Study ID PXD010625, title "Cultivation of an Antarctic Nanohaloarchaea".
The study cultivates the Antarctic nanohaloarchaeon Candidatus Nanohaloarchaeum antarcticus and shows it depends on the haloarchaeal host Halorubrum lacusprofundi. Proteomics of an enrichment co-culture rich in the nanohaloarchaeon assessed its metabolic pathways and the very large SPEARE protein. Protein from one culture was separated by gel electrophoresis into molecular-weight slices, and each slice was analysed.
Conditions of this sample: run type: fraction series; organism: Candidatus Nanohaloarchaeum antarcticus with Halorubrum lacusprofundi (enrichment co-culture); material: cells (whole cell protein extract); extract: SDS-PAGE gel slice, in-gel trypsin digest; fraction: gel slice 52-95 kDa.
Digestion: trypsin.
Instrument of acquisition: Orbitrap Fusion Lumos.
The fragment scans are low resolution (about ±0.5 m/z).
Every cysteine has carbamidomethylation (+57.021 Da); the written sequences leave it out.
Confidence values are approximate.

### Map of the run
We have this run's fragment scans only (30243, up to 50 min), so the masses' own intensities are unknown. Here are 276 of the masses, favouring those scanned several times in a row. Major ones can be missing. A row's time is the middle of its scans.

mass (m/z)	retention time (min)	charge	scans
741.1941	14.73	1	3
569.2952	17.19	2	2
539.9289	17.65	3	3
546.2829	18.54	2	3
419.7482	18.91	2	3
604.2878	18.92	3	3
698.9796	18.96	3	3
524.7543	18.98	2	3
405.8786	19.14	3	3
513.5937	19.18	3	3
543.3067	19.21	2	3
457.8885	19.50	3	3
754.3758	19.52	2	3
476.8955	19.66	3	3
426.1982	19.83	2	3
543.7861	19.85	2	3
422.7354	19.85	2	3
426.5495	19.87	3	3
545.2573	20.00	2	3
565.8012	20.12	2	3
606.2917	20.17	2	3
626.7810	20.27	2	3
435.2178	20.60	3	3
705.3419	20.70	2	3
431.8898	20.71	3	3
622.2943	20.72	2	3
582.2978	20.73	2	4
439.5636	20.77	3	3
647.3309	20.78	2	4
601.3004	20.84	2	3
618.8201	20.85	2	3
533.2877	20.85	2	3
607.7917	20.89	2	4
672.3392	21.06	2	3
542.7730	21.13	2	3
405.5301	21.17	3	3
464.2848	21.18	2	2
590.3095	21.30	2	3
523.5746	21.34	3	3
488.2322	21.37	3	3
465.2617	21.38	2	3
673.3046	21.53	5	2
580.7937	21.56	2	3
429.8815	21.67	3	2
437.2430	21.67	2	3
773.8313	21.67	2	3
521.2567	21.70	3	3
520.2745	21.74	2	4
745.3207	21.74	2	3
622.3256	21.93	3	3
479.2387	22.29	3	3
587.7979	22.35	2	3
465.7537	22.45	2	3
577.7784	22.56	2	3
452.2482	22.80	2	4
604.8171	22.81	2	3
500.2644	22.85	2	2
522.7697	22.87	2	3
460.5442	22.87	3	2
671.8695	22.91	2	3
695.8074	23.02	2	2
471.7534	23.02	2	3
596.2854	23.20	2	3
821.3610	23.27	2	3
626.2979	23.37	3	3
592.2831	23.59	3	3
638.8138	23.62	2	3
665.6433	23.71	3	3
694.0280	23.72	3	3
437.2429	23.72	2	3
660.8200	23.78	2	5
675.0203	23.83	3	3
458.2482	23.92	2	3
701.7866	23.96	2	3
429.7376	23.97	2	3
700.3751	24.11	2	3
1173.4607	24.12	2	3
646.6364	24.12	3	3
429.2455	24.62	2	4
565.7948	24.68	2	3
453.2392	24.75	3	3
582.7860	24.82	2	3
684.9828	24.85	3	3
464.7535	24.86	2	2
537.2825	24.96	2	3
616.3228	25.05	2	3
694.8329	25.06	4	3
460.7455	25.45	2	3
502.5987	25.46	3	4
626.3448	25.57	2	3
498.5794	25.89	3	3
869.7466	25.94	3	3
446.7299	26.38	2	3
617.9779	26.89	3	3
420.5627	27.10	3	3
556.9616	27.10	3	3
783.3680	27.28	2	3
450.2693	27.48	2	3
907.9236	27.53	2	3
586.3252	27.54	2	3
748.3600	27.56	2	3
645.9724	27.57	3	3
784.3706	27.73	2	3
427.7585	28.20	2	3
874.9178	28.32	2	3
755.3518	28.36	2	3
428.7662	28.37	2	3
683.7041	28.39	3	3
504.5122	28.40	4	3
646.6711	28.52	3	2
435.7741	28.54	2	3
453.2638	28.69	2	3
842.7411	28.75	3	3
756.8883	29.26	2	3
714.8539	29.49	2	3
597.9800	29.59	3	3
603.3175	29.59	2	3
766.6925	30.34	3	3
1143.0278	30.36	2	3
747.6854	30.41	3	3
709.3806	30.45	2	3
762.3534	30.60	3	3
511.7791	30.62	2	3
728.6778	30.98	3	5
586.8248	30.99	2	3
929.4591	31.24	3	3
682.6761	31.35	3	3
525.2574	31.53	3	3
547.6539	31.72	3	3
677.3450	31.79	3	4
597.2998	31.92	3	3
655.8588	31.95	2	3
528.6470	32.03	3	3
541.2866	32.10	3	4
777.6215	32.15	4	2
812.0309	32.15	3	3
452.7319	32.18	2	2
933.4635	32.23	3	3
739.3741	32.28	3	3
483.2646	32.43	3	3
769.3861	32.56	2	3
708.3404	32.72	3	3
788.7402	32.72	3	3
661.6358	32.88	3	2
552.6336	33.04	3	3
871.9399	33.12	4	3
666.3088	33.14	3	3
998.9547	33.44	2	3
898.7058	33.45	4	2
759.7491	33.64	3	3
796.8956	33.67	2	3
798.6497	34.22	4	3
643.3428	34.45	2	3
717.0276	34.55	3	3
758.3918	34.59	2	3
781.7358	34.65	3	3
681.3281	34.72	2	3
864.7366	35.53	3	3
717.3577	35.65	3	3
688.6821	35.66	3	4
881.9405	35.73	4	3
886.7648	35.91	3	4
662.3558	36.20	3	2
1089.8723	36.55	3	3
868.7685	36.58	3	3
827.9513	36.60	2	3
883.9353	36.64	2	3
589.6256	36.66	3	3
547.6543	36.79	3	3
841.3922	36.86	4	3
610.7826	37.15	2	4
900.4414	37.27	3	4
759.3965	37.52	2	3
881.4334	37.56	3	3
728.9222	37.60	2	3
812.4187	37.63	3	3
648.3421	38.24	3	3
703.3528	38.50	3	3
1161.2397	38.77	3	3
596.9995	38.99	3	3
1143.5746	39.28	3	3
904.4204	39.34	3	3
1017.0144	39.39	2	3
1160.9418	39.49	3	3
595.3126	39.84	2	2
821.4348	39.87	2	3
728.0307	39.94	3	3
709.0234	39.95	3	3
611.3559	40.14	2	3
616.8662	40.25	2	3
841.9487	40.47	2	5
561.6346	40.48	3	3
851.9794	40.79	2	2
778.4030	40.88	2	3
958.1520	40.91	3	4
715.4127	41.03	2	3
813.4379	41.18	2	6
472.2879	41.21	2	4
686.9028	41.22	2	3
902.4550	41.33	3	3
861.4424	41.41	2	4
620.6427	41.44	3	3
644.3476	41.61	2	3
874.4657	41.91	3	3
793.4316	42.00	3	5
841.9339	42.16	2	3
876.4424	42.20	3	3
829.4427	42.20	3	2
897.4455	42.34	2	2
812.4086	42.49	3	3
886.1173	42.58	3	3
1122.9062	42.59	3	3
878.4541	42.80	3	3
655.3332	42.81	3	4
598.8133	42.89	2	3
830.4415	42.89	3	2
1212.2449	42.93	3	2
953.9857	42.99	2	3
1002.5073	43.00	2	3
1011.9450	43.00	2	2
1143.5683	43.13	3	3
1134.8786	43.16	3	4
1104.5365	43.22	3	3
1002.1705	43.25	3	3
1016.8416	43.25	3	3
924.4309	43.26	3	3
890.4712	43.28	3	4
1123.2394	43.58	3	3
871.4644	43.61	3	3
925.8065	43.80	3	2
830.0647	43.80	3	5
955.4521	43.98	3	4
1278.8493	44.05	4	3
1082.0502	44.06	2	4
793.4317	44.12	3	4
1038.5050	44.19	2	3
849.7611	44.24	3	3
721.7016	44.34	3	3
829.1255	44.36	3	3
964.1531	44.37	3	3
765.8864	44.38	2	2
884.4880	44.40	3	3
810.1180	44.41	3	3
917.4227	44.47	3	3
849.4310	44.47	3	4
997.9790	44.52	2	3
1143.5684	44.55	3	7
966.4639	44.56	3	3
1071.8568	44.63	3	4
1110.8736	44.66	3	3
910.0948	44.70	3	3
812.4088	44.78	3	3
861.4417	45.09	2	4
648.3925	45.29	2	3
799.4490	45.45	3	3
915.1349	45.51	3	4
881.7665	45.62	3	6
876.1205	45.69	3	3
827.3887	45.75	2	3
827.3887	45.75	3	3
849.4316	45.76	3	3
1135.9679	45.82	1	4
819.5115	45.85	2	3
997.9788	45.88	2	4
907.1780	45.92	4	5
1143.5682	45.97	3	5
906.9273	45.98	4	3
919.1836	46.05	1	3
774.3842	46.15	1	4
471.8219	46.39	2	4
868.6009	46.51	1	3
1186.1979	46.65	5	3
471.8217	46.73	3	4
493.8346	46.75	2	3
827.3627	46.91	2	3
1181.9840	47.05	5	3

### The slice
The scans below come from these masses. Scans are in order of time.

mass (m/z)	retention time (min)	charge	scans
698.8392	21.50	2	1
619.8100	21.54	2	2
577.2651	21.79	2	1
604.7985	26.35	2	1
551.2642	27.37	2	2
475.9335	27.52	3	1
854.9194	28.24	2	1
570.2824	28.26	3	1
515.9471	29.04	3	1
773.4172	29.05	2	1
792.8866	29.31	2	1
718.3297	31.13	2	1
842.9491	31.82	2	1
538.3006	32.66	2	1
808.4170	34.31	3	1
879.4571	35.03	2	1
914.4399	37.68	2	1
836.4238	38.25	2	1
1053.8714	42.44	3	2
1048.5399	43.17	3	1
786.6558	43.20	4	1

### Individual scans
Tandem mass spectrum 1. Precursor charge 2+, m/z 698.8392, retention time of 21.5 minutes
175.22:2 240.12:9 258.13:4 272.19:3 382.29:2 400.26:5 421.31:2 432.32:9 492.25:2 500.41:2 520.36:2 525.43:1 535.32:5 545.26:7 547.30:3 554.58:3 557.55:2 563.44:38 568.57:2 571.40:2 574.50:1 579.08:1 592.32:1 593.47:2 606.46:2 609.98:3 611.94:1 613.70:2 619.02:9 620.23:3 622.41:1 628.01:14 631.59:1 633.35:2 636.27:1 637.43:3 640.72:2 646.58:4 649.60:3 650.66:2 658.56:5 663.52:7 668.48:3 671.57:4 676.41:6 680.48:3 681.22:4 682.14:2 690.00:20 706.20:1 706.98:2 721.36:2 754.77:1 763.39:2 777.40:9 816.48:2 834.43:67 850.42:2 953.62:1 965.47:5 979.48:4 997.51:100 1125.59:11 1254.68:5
Leading candidate: AAEKYGTEDASVR (99%)
Peak labels: y1 = 175.22, b3 = 272.19, b4 = 400.26, y4 = 432.32, a5 = 535.32, b5-H2O = 545.26, y5 = 547.30, y10^2 or b5 = 563.44, y11-H2O^2 = 619.02, y11^2 = 628.01, y12^2 = 663.52, y6 = 676.41, parent-H2O^2 = 690.00, b7 = 721.36, y7 = 777.40, y8-H2O = 816.48, y8 = 834.43, b8 = 850.42, b9 = 965.47, y9-H2O = 979.48, y9 = 997.51, y10 = 1125.59, y11 = 1254.68

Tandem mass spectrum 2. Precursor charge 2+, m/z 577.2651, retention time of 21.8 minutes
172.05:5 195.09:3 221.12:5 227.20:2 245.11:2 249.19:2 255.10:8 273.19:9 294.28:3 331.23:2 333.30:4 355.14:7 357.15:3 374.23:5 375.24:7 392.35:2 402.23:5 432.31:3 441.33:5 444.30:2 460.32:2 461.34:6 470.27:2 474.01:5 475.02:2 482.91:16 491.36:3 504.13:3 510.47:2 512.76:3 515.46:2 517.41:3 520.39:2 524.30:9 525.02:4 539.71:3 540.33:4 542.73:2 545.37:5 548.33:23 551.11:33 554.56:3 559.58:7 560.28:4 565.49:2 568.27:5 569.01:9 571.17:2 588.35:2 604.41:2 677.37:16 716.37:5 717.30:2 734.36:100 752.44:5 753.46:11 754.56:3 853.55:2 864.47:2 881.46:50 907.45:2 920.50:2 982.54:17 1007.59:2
Leading candidate: GNTFGESQSAR (99%)
Peak labels: b2 = 172.05, a3 = 245.11, b3-H2O = 255.10, b3 = 273.19, y3 = 333.30, b4-H2O = 402.23, y8^2 = 441.33, y4-NH3 = 444.30, b5-NH3 = 460.32, y4 = 461.34, y9-H2O^2 = 482.91, y5 = 548.33, parent-H2O^2 = 568.27, parent-NH3^2 = 569.01, b6-H2O = 588.35, y6 = 677.37, y7-H2O = 716.37, y7 = 734.36, y8-NH3 = 864.47, y8 = 881.46, y9 = 982.54

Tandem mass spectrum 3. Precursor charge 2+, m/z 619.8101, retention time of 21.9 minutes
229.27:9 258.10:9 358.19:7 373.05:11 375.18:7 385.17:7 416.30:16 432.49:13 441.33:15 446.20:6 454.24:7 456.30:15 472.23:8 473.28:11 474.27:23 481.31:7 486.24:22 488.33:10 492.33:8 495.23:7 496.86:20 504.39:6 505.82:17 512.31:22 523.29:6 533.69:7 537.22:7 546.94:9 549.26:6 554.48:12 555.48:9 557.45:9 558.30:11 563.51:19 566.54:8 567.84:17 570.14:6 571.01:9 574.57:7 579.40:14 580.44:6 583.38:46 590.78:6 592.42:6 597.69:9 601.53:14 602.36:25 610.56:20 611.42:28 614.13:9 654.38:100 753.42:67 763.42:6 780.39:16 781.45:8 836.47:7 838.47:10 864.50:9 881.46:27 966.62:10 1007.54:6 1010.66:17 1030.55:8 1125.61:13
Leading candidate: LDEQVAAAHER (99%)
Peak labels: b2 = 229.27, b3 = 358.19, y3 or y8^2 = 441.33, b4 = 486.24, y4-NH3 = 495.23, y9^2 = 505.82, y4 = 512.31, y10^2 = 563.51, y5 = 583.38, y6 = 654.38, y7 = 753.42, b8-H2O = 780.39, y8-NH3 = 864.50, y8 = 881.46, y9 = 1010.66, y10 = 1125.61

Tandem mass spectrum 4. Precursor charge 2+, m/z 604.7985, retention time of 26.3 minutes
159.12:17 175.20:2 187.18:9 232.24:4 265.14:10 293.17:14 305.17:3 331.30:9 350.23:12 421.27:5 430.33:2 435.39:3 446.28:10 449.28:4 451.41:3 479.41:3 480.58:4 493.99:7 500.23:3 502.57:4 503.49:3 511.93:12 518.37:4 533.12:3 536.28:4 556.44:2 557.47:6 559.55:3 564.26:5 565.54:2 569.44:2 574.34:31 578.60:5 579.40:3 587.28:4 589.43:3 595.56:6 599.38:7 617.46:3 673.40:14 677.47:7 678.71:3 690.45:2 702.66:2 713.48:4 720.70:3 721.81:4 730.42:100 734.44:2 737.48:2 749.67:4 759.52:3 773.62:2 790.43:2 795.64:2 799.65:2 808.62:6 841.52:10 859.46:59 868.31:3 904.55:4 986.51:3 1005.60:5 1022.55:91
Leading candidate: SVYEGVQDVGR (99%)
Peak labels: a2 = 159.12, y1 = 175.20, b2 = 187.18, y2 = 232.24, y3 = 331.30, b3 = 350.23, y4 = 446.28, y9^2 = 511.93, b5 = 536.28, y5 = 574.34, y6 = 673.40, y7-NH3 = 713.48, y7 = 730.42, y8-H2O = 841.52, y8 = 859.46, y9-NH3 = 1005.60, y9 = 1022.55

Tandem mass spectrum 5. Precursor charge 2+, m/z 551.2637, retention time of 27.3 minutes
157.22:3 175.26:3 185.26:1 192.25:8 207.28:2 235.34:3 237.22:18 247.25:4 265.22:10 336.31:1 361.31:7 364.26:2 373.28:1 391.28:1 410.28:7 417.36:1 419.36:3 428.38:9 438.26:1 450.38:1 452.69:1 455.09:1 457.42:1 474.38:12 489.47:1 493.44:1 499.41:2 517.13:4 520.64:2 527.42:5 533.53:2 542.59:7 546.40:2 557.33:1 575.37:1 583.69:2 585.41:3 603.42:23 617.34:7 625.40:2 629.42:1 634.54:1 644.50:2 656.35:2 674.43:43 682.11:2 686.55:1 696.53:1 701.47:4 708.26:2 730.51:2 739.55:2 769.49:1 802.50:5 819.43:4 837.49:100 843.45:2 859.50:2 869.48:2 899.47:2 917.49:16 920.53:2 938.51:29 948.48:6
Leading candidate: YTYAELGER (99%)
Peak labels: y1-H2O = 157.22, y1 = 175.26, a2 = 237.22, b2-H2O = 247.25, b2 = 265.22, y3 = 361.31, b3-H2O = 410.28, y7^2 = 419.36, b3 = 428.38, y4 = 474.38, y5-H2O = 585.41, y5 = 603.42, y6 = 674.43, y7-H2O = 819.43, y7 = 837.49, a8 = 899.47, y8-H2O = 920.53, y8 = 938.51

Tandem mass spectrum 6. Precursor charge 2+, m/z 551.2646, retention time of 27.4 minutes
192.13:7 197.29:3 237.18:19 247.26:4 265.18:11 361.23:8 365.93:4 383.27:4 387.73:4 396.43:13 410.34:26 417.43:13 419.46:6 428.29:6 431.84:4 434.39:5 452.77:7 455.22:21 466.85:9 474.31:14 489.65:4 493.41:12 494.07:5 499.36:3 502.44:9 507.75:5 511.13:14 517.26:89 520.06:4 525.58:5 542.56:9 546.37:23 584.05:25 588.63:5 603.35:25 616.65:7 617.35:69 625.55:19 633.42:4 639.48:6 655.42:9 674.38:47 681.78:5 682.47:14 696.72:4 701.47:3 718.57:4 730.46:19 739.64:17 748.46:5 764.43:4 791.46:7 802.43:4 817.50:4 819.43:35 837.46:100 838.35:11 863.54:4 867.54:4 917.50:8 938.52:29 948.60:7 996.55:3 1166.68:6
Same precursor as scan 5 and at about the same time. The peaks in common include that scan's b2, b3, y3, y4, y5, y6, y7 and y8.
Leading candidate: YTYAELGER (99%)
Peak labels: a2 = 237.18, b2-H2O = 247.26, b2 = 265.18, y3 = 361.23, y7-H2O^2 or b3-H2O = 410.34, b3 = 428.29, y4 = 474.31, b4 = 499.36, parent-H2O^2 = 542.56, y5 = 603.35, y6 = 674.38, y7-H2O = 819.43, y7 = 837.46, y7 13C = 838.35, y8 = 938.52

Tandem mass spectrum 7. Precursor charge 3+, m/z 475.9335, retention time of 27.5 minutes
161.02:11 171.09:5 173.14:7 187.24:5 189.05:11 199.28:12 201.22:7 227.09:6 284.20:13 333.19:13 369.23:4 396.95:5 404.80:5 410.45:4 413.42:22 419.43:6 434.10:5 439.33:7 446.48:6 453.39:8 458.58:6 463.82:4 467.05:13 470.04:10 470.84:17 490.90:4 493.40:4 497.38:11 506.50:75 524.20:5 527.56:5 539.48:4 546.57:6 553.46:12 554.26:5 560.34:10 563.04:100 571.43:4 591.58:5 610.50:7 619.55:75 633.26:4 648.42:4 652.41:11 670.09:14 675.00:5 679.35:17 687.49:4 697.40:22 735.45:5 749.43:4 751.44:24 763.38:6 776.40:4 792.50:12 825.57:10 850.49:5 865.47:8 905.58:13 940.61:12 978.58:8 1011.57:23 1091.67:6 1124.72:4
Leading candidate: STLLADKHNIWK (99%)
Peak labels: a2 = 161.02, b2-H2O = 171.09, b2 = 189.05, b3-H2O = 284.20, y2 = 333.19, y6^2 = 413.42, parent-H2O^3 = 470.04, y7^2 = 470.84, b9^2 = 490.90, y8-H2O^2 = 497.38, y8^2 = 506.50, y4 = 560.34, y9^2 = 563.04, y10^2 = 619.55, y11^2 = 670.09, y5-H2O = 679.35, y5 = 697.40, y6 = 825.57, y7 = 940.61, y8 = 1011.57, y9 = 1124.72

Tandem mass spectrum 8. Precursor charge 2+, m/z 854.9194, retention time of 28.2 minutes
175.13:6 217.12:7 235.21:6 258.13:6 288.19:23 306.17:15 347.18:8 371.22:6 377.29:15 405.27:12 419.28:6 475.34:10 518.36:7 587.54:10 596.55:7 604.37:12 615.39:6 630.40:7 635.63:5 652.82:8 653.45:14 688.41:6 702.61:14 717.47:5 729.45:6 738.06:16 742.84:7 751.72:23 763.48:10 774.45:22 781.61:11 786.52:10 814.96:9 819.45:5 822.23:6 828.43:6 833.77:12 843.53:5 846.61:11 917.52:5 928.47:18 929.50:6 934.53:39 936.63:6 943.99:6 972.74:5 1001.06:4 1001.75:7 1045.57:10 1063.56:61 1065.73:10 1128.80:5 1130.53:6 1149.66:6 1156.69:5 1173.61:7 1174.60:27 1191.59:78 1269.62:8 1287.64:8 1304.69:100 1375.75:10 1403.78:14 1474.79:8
Leading candidate: FSAVLQECGIEKGDR (99%)
Peak labels: y1 = 175.13, b2-H2O = 217.12, b2 = 235.21, b3-H2O = 288.19, b3 = 306.17, y3 = 347.18, a4 = 377.29, b4 = 405.27, y4 = 475.34, b5 = 518.36, y10^2 = 596.55, y5 = 604.37, y11^2 = 652.82, y12^2 = 702.61, y6 = 717.47, y13^2 = 738.06, y7 = 774.45, y14^2 = 781.61, y8 = 934.53, y9-H2O = 1045.57, y9 = 1063.56, y10-H2O = 1173.61, y10-NH3 = 1174.60, y10 = 1191.59, y11-NH3 = 1287.64, y11 = 1304.69, y12 = 1403.78, y13 = 1474.79

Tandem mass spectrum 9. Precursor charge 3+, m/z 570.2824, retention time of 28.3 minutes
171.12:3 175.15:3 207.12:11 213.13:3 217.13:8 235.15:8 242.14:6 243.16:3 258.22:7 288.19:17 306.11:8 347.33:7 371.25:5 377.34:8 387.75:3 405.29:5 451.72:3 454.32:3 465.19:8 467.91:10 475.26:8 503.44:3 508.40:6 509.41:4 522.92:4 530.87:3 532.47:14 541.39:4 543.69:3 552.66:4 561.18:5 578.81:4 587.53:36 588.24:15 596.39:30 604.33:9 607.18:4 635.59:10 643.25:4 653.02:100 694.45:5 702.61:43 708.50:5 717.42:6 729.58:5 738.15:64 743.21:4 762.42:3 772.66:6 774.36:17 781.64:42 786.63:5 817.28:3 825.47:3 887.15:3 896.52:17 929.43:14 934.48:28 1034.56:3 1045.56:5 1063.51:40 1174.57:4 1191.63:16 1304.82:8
The same neutral mass as scan 8, in a different charge state and at about the same time. Shared peaks include scan 8's y9, y10, y10^2, y11, y11^2, y12^2, y13^2 and y14^2.
Leading candidate: FSAVLQECGIEKGDR (99%)
Peak labels: y1 = 175.15, a2 = 207.12, b2-H2O = 217.13, b2 = 235.15, b3-H2O = 288.19, b3 = 306.11, y3 = 347.33, y7^2 = 387.75, b4 = 405.29, y8^2 = 467.91, y4 = 475.26, y9^2 = 532.47, y10-H2O^2 = 587.53, y10^2 = 596.39, y5 = 604.33, y11^2 = 653.02, y12^2 = 702.61, y6 = 717.42, y13^2 = 738.15, y7 = 774.36, y14^2 = 781.64, y8 = 934.48, y9 = 1063.51, y10-NH3 = 1174.57, y10 = 1191.63, y11 = 1304.82

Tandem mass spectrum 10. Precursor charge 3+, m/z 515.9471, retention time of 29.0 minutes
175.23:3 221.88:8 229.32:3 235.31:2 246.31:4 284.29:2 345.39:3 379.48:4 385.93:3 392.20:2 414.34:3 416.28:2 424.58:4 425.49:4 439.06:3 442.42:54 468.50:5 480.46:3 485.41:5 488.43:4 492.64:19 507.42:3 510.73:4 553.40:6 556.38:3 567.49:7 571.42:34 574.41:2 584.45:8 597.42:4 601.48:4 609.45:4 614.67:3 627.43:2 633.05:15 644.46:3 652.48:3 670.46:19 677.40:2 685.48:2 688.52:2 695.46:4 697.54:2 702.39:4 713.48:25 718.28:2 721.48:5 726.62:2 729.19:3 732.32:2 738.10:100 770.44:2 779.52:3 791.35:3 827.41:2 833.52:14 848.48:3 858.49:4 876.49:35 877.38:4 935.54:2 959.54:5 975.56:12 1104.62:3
Leading candidate: AKGIDVEYVEPVAR (99%)
Peak labels: y1 = 175.23, y2 = 246.31, y3 = 345.39, y4 = 442.42, b5 = 485.41, b9^2 = 488.43, y13^3 = 492.64, y5 = 571.42, b6 = 584.45, b11^2 = 601.48, y6-H2O = 652.48, y6 = 670.46, b7-H2O = 695.46, b7 = 713.48, y13^2 = 738.10, y7 = 833.52, b8-H2O = 858.49, b8 = 876.49, b8 13C = 877.38, b9 = 975.56, b10 = 1104.62

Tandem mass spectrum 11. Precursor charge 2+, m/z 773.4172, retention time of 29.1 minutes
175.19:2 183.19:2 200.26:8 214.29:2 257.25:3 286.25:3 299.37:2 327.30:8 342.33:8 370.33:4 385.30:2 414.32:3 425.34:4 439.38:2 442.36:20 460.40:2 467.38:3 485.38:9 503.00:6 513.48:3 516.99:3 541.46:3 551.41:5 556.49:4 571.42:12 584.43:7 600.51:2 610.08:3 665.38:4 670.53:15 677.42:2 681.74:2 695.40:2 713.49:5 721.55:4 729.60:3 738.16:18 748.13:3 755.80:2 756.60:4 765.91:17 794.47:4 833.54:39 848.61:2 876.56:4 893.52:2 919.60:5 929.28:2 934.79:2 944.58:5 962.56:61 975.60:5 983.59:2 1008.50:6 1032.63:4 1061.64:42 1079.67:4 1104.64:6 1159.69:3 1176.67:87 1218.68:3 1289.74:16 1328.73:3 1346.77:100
The same neutral mass as scan 10, at another charge and at about the same time. Recurring here: scan 10's b9, b10, y1, y4, y5, y6, y7 and y13^2.
Leading candidate: AKGIDVEYVEPVAR (99%)
Peak labels: y1 = 175.19, b2-NH3 = 183.19, b2 = 200.26, b3 = 257.25, y3-H2O = 327.30, a4 = 342.33, b4 = 370.33, y4-NH3 = 425.34, y4 = 442.36, b5-H2O = 467.38, b5 = 485.38, a6 = 556.49, y5 = 571.42, b6 = 584.43, y6 = 670.53, b7-H2O = 695.40, b7 = 713.49, y13^2 = 738.16, y7 = 833.54, b8 = 876.56, y8-H2O = 944.58, y8 = 962.56, b9 = 975.60, y9 = 1061.64, b10 = 1104.64, y10-NH3 = 1159.69, y10 = 1176.67, y11 = 1289.74, y12-H2O = 1328.73, y12 = 1346.77

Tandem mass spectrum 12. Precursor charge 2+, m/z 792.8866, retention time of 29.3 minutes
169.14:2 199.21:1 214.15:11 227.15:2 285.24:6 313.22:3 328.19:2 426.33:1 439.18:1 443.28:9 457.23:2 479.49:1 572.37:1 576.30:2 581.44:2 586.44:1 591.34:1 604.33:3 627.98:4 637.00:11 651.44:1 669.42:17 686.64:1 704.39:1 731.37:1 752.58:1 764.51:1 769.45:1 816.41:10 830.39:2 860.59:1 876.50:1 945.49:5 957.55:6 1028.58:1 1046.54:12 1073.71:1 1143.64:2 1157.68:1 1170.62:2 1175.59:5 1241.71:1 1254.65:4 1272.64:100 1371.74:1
Leading candidate: AAAVPETEFPEPGNR (99%)
Peak labels: b3 = 214.15, a4 = 285.24, b4 = 313.22, y4 = 443.28, y5 = 572.37, y11-H2O^2 = 627.98, y11^2 = 637.00, y6 = 669.42, b8 = 769.45, y7 = 816.41, y8 = 945.49, y9 = 1046.54, y10 = 1175.59, y11-H2O = 1254.65, y11 = 1272.64

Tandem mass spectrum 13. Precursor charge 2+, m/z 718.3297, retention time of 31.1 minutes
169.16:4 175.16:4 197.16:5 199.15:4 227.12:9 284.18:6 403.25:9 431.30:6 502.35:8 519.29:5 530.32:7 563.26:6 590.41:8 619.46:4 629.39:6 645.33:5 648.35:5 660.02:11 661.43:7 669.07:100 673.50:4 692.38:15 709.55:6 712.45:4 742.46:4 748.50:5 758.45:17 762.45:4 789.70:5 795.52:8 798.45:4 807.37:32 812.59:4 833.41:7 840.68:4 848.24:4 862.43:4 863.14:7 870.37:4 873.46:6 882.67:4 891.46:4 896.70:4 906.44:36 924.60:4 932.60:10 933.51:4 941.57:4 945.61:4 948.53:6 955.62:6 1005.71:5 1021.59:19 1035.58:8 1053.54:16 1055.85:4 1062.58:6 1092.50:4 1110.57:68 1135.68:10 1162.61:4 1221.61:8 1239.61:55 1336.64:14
Leading candidate: VPEGFVDECLDR (95%)
Peak labels: a2 = 169.16, y1 = 175.16, b2 = 197.16, y3 = 403.25, a5 = 502.35, b5 = 530.32, y4 = 563.26, b6 = 629.39, y11-H2O^2 = 660.02, y11^2 = 669.07, y5 = 692.38, parent-H2O^2 = 709.55, y6 = 807.37, b8 = 873.46, y7 = 906.44, y8-H2O = 1035.58, y8 = 1053.54, y9-H2O = 1092.50, y9 = 1110.57, y10-H2O = 1221.61, y10 = 1239.61, y11 = 1336.64

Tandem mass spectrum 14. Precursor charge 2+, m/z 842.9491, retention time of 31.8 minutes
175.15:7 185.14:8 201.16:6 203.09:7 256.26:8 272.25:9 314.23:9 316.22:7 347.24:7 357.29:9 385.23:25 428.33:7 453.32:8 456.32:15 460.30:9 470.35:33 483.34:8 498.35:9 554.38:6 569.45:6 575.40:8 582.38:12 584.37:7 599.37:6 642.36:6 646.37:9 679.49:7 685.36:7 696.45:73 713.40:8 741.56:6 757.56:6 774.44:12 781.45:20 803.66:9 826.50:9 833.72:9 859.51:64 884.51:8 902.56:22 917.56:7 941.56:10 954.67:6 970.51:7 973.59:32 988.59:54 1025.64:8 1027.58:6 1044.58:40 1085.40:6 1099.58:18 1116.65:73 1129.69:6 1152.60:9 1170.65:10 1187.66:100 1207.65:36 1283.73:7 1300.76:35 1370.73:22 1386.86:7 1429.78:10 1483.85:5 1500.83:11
Leading candidate: IAAELAQEYPEPVVR (99%)
Peak labels: y1 = 175.15, b2 = 185.14, a4 = 357.29, b4 = 385.23, y4-NH3 = 453.32, y4 = 470.35, b5 = 498.35, b6 = 569.45, y5-NH3 = 582.38, y5 = 599.37, y6 = 696.45, b8 = 826.50, y7 = 859.51, y8-H2O = 970.51, y8 = 988.59, y9-NH3 = 1099.58, y9 = 1116.65, y10-NH3 = 1170.65, y10 = 1187.66, y11-NH3 = 1283.73, y11 = 1300.76, y12 = 1429.78, y13-NH3 = 1483.85, y13 = 1500.83

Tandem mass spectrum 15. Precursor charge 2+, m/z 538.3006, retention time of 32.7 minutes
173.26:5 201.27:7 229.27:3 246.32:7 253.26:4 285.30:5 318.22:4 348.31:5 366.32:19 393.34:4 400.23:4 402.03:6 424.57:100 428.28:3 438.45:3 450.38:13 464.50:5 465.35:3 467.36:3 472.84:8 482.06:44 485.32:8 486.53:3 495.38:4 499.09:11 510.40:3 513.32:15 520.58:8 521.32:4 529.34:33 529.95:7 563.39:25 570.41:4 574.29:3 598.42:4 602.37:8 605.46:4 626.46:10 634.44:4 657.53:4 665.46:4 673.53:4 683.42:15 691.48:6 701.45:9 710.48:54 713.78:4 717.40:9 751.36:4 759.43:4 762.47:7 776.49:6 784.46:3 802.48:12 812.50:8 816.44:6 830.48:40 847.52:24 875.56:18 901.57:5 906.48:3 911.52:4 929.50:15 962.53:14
Leading candidate: LDHFLGFVK (99%)
Peak labels: a2 = 201.27, y2 = 246.32, b3-H2O = 348.31, b3 = 366.32, y3 = 393.34, y7^2 = 424.57, y4 = 450.38, y8-H2O^2 = 472.84, y8^2 = 482.06, a4 = 485.32, b4-H2O = 495.38, b4 = 513.32, parent-H2O^2 = 529.34, y5 = 563.39, a5 = 598.42, b5 = 626.46, b6-H2O = 665.46, b6 = 683.42, y6 = 710.48, a7 = 802.48, b7-H2O = 812.50, b7 = 830.48, y7 = 847.52, a8 = 901.57, b8-H2O = 911.52, b8 = 929.50, y8 = 962.53

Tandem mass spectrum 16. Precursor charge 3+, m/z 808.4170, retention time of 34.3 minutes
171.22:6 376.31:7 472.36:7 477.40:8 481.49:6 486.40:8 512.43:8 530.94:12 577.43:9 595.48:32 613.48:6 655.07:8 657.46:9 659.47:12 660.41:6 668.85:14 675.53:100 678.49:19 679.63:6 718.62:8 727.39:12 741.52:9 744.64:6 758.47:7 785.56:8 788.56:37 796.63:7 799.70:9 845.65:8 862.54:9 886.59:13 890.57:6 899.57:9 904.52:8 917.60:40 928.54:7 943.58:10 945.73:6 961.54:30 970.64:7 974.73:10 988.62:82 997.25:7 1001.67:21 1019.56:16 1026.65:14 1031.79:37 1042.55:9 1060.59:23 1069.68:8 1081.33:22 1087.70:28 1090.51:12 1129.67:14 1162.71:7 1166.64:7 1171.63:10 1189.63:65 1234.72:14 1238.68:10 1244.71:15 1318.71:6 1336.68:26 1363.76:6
Leading candidate: VADYKTPGEVEFVAELPTTATGK (99%)
Peak labels: b2 = 171.22, y4 = 376.31, y5 = 477.40, b9^2 = 481.49, b10^2 = 530.94, b5 = 577.43, b11^2 = 595.48, y7-H2O = 657.46, y19^3 = 659.47, b12^2 = 668.85, y7 = 675.53, b6 = 678.49, b6 13C = 679.63, b13^2 = 718.62, b7-NH3 = 758.47, y8 = 788.56, y15^2 = 796.63, y9-H2O = 899.57, y9 = 917.60, b9-H2O = 943.58, b9 = 961.54, y10-H2O = 970.64, y10 = 988.62, b10-H2O = 1042.55, b10 = 1060.59, y20^2 or y11-H2O = 1069.68, y11 = 1087.70, y22^2 = 1162.71, b11-H2O = 1171.63, b11 = 1189.63, y12 = 1234.72, b12-H2O = 1318.71, b12 = 1336.68, y13 = 1363.76

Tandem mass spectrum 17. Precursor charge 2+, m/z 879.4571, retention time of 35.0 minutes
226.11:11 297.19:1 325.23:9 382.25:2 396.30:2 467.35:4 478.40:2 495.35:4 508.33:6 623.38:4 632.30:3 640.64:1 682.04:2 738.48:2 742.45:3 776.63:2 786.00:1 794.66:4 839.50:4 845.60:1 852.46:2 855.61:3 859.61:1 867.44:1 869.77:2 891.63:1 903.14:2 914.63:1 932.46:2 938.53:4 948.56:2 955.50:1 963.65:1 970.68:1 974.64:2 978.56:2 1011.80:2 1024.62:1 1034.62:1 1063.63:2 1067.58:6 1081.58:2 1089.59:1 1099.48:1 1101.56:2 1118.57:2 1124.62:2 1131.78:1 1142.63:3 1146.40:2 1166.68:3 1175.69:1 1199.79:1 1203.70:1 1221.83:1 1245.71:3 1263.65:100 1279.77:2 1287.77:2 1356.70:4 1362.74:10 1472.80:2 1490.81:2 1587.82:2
Leading candidate: GLPQVPVEVTDDGYIR (99%)
Peak labels: a5 = 467.35, b5-NH3 = 478.40, b5 = 495.35, y4 = 508.33, y5 = 623.38, y11^2 = 632.30, y12^2 = 682.04, y14^2 = 794.66, y7 = 839.50, y8 = 938.53, y9 = 1067.58, y10 = 1166.68, y11-H2O = 1245.71, y11 = 1263.65, a13 = 1279.77, y12 = 1362.74, y13 = 1490.81

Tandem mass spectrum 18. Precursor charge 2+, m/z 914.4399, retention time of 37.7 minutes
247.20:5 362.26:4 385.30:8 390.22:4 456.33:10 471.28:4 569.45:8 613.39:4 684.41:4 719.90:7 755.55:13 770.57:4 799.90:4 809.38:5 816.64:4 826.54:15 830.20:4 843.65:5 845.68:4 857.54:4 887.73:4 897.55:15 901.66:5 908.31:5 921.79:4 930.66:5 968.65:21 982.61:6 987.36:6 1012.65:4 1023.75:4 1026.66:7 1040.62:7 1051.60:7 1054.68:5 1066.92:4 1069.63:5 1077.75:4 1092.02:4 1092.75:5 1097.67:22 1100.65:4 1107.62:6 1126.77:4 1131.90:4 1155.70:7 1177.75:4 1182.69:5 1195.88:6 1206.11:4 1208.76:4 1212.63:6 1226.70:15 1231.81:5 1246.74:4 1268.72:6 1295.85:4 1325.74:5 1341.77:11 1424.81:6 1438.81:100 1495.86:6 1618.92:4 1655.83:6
Leading candidate: TAGCPDEEAAAWLAPLR (99%)
Peak labels: a4 = 362.26, y3 = 385.30, b4 = 390.22, y4 = 456.33, y5 = 569.45, y13^2 = 719.90, y6 = 755.55, y14^2 = 799.90, y7 = 826.54, y8 = 897.55, y9 = 968.65, y10 = 1097.67, y11-H2O = 1208.76, y11 = 1226.70, y12 = 1341.77, y13 = 1438.81, y15 = 1655.83

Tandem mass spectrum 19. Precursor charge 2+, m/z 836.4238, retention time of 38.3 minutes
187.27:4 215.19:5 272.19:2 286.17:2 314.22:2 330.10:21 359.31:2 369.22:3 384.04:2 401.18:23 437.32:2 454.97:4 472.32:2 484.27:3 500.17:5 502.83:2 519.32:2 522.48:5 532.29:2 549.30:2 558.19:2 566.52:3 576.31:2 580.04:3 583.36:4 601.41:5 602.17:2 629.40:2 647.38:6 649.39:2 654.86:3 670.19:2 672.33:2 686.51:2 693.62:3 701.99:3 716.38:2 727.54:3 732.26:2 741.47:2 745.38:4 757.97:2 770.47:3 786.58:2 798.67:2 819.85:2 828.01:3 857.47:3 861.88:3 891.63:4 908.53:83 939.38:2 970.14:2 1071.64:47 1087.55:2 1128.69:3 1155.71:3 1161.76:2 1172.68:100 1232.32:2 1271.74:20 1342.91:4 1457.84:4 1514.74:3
Leading candidate: DVDAVTYPAAFYLAR (99%)
Peak labels: a2 = 187.27, b2 = 215.19, b3 = 330.10, y3 = 359.31, b4 = 401.18, y8^2 = 454.97, a5 = 472.32, b5 = 500.17, y4 = 522.48, b6-H2O = 583.36, b6 = 601.41, y8-NH3 = 891.63, y8 = 908.53, y9 = 1071.64, y10-NH3 = 1155.71, y10 = 1172.68, y11 = 1271.74, y12 = 1342.91, y13 = 1457.84

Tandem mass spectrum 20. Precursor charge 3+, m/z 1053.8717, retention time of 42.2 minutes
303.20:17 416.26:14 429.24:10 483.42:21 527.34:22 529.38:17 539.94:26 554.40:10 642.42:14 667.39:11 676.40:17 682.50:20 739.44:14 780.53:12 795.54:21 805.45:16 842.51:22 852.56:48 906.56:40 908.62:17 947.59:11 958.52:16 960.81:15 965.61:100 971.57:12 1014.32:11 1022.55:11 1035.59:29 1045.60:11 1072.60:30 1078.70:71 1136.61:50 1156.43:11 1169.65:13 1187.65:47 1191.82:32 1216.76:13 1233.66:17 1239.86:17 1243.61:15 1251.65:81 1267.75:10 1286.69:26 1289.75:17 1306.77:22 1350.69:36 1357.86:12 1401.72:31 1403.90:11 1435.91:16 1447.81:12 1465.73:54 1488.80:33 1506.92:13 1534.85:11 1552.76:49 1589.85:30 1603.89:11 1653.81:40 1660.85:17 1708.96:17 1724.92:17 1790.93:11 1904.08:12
Leading candidate: AVLKDPDLLILDEATSDVDTETEM(ox)LIQR (99%)
Peak labels: y2 = 303.20, y3 = 416.26, b9^2 = 483.42, b5 = 527.34, y4 = 529.38, b10^2 = 539.94, y5 = 676.40, b7 = 739.44, b15-H2O^2 = 795.54, y6 = 805.45, b8 = 852.56, y7 = 906.56, b9-H2O = 947.59, b9 = 965.61, y8 = 1035.59, b10 = 1078.70, y9 = 1136.61, b11 = 1191.82, y10-H2O or b23-H2O^2 = 1233.66, y10 = 1251.65, b12-NH3 = 1289.75, b12 = 1306.77, y11 = 1350.69, b13 = 1435.91, y12-H2O = 1447.81, y12 = 1465.73, b14 = 1506.92, y13-H2O = 1534.85, y13 = 1552.76, y14 = 1653.81, y15 = 1724.92

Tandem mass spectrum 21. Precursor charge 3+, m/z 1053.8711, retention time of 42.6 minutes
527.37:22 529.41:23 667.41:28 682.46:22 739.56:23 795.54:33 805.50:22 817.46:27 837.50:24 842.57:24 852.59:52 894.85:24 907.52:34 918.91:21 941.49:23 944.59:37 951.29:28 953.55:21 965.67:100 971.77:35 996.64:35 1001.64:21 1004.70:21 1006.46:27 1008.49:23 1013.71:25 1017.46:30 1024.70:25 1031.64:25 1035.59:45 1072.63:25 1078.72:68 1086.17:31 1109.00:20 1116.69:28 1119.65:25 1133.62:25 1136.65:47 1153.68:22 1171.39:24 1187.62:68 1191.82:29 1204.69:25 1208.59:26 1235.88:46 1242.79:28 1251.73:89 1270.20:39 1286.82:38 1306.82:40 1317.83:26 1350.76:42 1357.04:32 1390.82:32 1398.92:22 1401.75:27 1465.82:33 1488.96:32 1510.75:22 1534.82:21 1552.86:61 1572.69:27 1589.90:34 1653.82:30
The same precursor as scan 20 and at about the same time. Recurring here: scan 20's y6, y8, y9, y10, y11, y12, y13 and y14.
Leading candidate: AVLKDPDLLILDEATSDVDTETEM(ox)LIQR (99%)
Peak labels: b5 = 527.37, y4 = 529.41, b7 = 739.56, b15-H2O^2 = 795.54, y6 = 805.50, b8 = 852.59, b9 = 965.67, y8 = 1035.59, b10 = 1078.72, y9-NH3 = 1119.65, y9 = 1136.65, b11 = 1191.82, b23^2 = 1242.79, y10 = 1251.73, b12 = 1306.82, y11 = 1350.76, y12 = 1465.82, b14-H2O = 1488.96, y13-H2O = 1534.82, y13 = 1552.86, y14 = 1653.82

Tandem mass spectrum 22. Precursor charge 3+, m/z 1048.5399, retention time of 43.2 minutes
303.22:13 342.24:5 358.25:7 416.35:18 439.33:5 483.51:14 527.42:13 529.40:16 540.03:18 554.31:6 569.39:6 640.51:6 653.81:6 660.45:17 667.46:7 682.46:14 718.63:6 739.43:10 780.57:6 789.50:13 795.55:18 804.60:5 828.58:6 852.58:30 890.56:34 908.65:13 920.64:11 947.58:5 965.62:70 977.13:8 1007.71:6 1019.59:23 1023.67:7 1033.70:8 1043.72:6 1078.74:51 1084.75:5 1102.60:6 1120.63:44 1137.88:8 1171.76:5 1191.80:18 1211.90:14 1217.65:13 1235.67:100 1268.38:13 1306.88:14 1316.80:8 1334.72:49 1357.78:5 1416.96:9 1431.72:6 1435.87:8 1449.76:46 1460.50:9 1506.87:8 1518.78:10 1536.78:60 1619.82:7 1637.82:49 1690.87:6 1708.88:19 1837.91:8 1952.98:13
Relative to scan 21, the neutral mass is about 15.99 Da lighter. Recurring here: scan 21's b5, b7, b8, b9, b10, b11, b12 and y4. Moved by the same mass: scan 21's y6 to 789.50, y8 to 1019.59, y9 to 1120.63, y10 to 1235.67, y11 to 1334.72.
Leading candidate: AVLKDPDLLILDEATSDVDTETEMLIQR (99%)
Peak labels: y2 = 303.22, y3 = 416.35, b9^2 = 483.51, b5 = 527.42, y4 = 529.40, b10^2 = 540.03, b12^2 = 653.81, y5 = 660.45, b13^2 = 718.63, b7 = 739.43, y6 = 789.50, b15-H2O^2 = 795.55, b15^2 = 804.60, b8 = 852.58, y7 = 890.56, b9-H2O = 947.58, b9 = 965.62, y17^2 = 977.13, y8 = 1019.59, y18^2 = 1033.70, b10 = 1078.74, y9-H2O = 1102.60, y9 = 1120.63, y20-H2O^2 = 1137.88, b11 = 1191.80, y10-H2O = 1217.65, y10 = 1235.67, b12 = 1306.88, y11-H2O = 1316.80, y11 = 1334.72, y24-H2O^2 = 1357.78, y12-H2O = 1431.72, b13 = 1435.87, y12 = 1449.76, b14 = 1506.87, y13-H2O = 1518.78, y13 = 1536.78, y14-H2O = 1619.82, y14 = 1637.82, y15-H2O = 1690.87, y15 = 1708.88, y16 = 1837.91, y17 = 1952.98

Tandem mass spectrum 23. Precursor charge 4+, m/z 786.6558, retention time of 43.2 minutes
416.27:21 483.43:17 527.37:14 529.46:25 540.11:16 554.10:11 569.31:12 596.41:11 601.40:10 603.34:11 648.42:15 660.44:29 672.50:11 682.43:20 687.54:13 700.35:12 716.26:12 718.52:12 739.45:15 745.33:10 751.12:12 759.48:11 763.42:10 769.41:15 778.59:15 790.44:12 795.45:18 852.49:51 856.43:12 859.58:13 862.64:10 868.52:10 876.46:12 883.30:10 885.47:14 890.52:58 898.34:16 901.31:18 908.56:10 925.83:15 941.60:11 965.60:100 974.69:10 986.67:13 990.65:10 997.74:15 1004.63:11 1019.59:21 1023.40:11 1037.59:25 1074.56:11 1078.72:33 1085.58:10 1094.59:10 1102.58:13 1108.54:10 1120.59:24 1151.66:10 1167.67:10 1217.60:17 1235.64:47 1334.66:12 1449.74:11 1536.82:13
The same neutral mass as scan 22, at another charge and at about the same time. Shared peaks include scan 22's y4, y5, y7, y8, y9, y10, y11 and y12.
Leading candidate: AVLKDPDLLILDEATSDVDTETEMLIQR (99%)
Peak labels: y3 = 416.27, b9^2 = 483.43, b5 = 527.37, y4 = 529.46, b10^2 = 540.11, b11^2 or a6 = 596.41, y5 = 660.44, b13^2 = 718.52, b7 = 739.45, b15-H2O^2 = 795.45, b8 = 852.49, y7 = 890.52, b9 = 965.60, y8 = 1019.59, b10 = 1078.72, y9-H2O = 1102.58, y9 = 1120.59, y10-H2O = 1217.60, y10 = 1235.64, y11 = 1334.66, y12 = 1449.74, y13 or y27^2 = 1536.82

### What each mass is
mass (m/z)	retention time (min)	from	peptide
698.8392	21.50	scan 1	AAEKYGTEDASVR
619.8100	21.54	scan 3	LDEQVAAAHER
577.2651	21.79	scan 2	GNTFGESQSAR
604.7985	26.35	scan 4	SVYEGVQDVGR
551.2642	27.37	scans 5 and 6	YTYAELGER
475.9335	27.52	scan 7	STLLADKHNIWK
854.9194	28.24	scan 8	FSAVLQECGIEKGDR
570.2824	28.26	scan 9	FSAVLQECGIEKGDR
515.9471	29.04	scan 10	AKGIDVEYVEPVAR
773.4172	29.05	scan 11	AKGIDVEYVEPVAR
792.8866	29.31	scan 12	AAAVPETEFPEPGNR
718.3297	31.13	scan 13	VPEGFVDECLDR
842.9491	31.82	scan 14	IAAELAQEYPEPVVR
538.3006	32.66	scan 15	LDHFLGFVK
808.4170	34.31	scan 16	VADYKTPGEVEFVAELPTTATGK
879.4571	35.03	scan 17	GLPQVPVEVTDDGYIR
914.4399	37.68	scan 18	TAGCPDEEAAAWLAPLR
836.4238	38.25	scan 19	DVDAVTYPAAFYLAR
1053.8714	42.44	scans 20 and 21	AVLKDPDLLILDEATSDVDTETEM(ox)LIQR
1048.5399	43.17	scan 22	AVLKDPDLLILDEATSDVDTETEMLIQR
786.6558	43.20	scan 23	AVLKDPDLLILDEATSDVDTETEMLIQR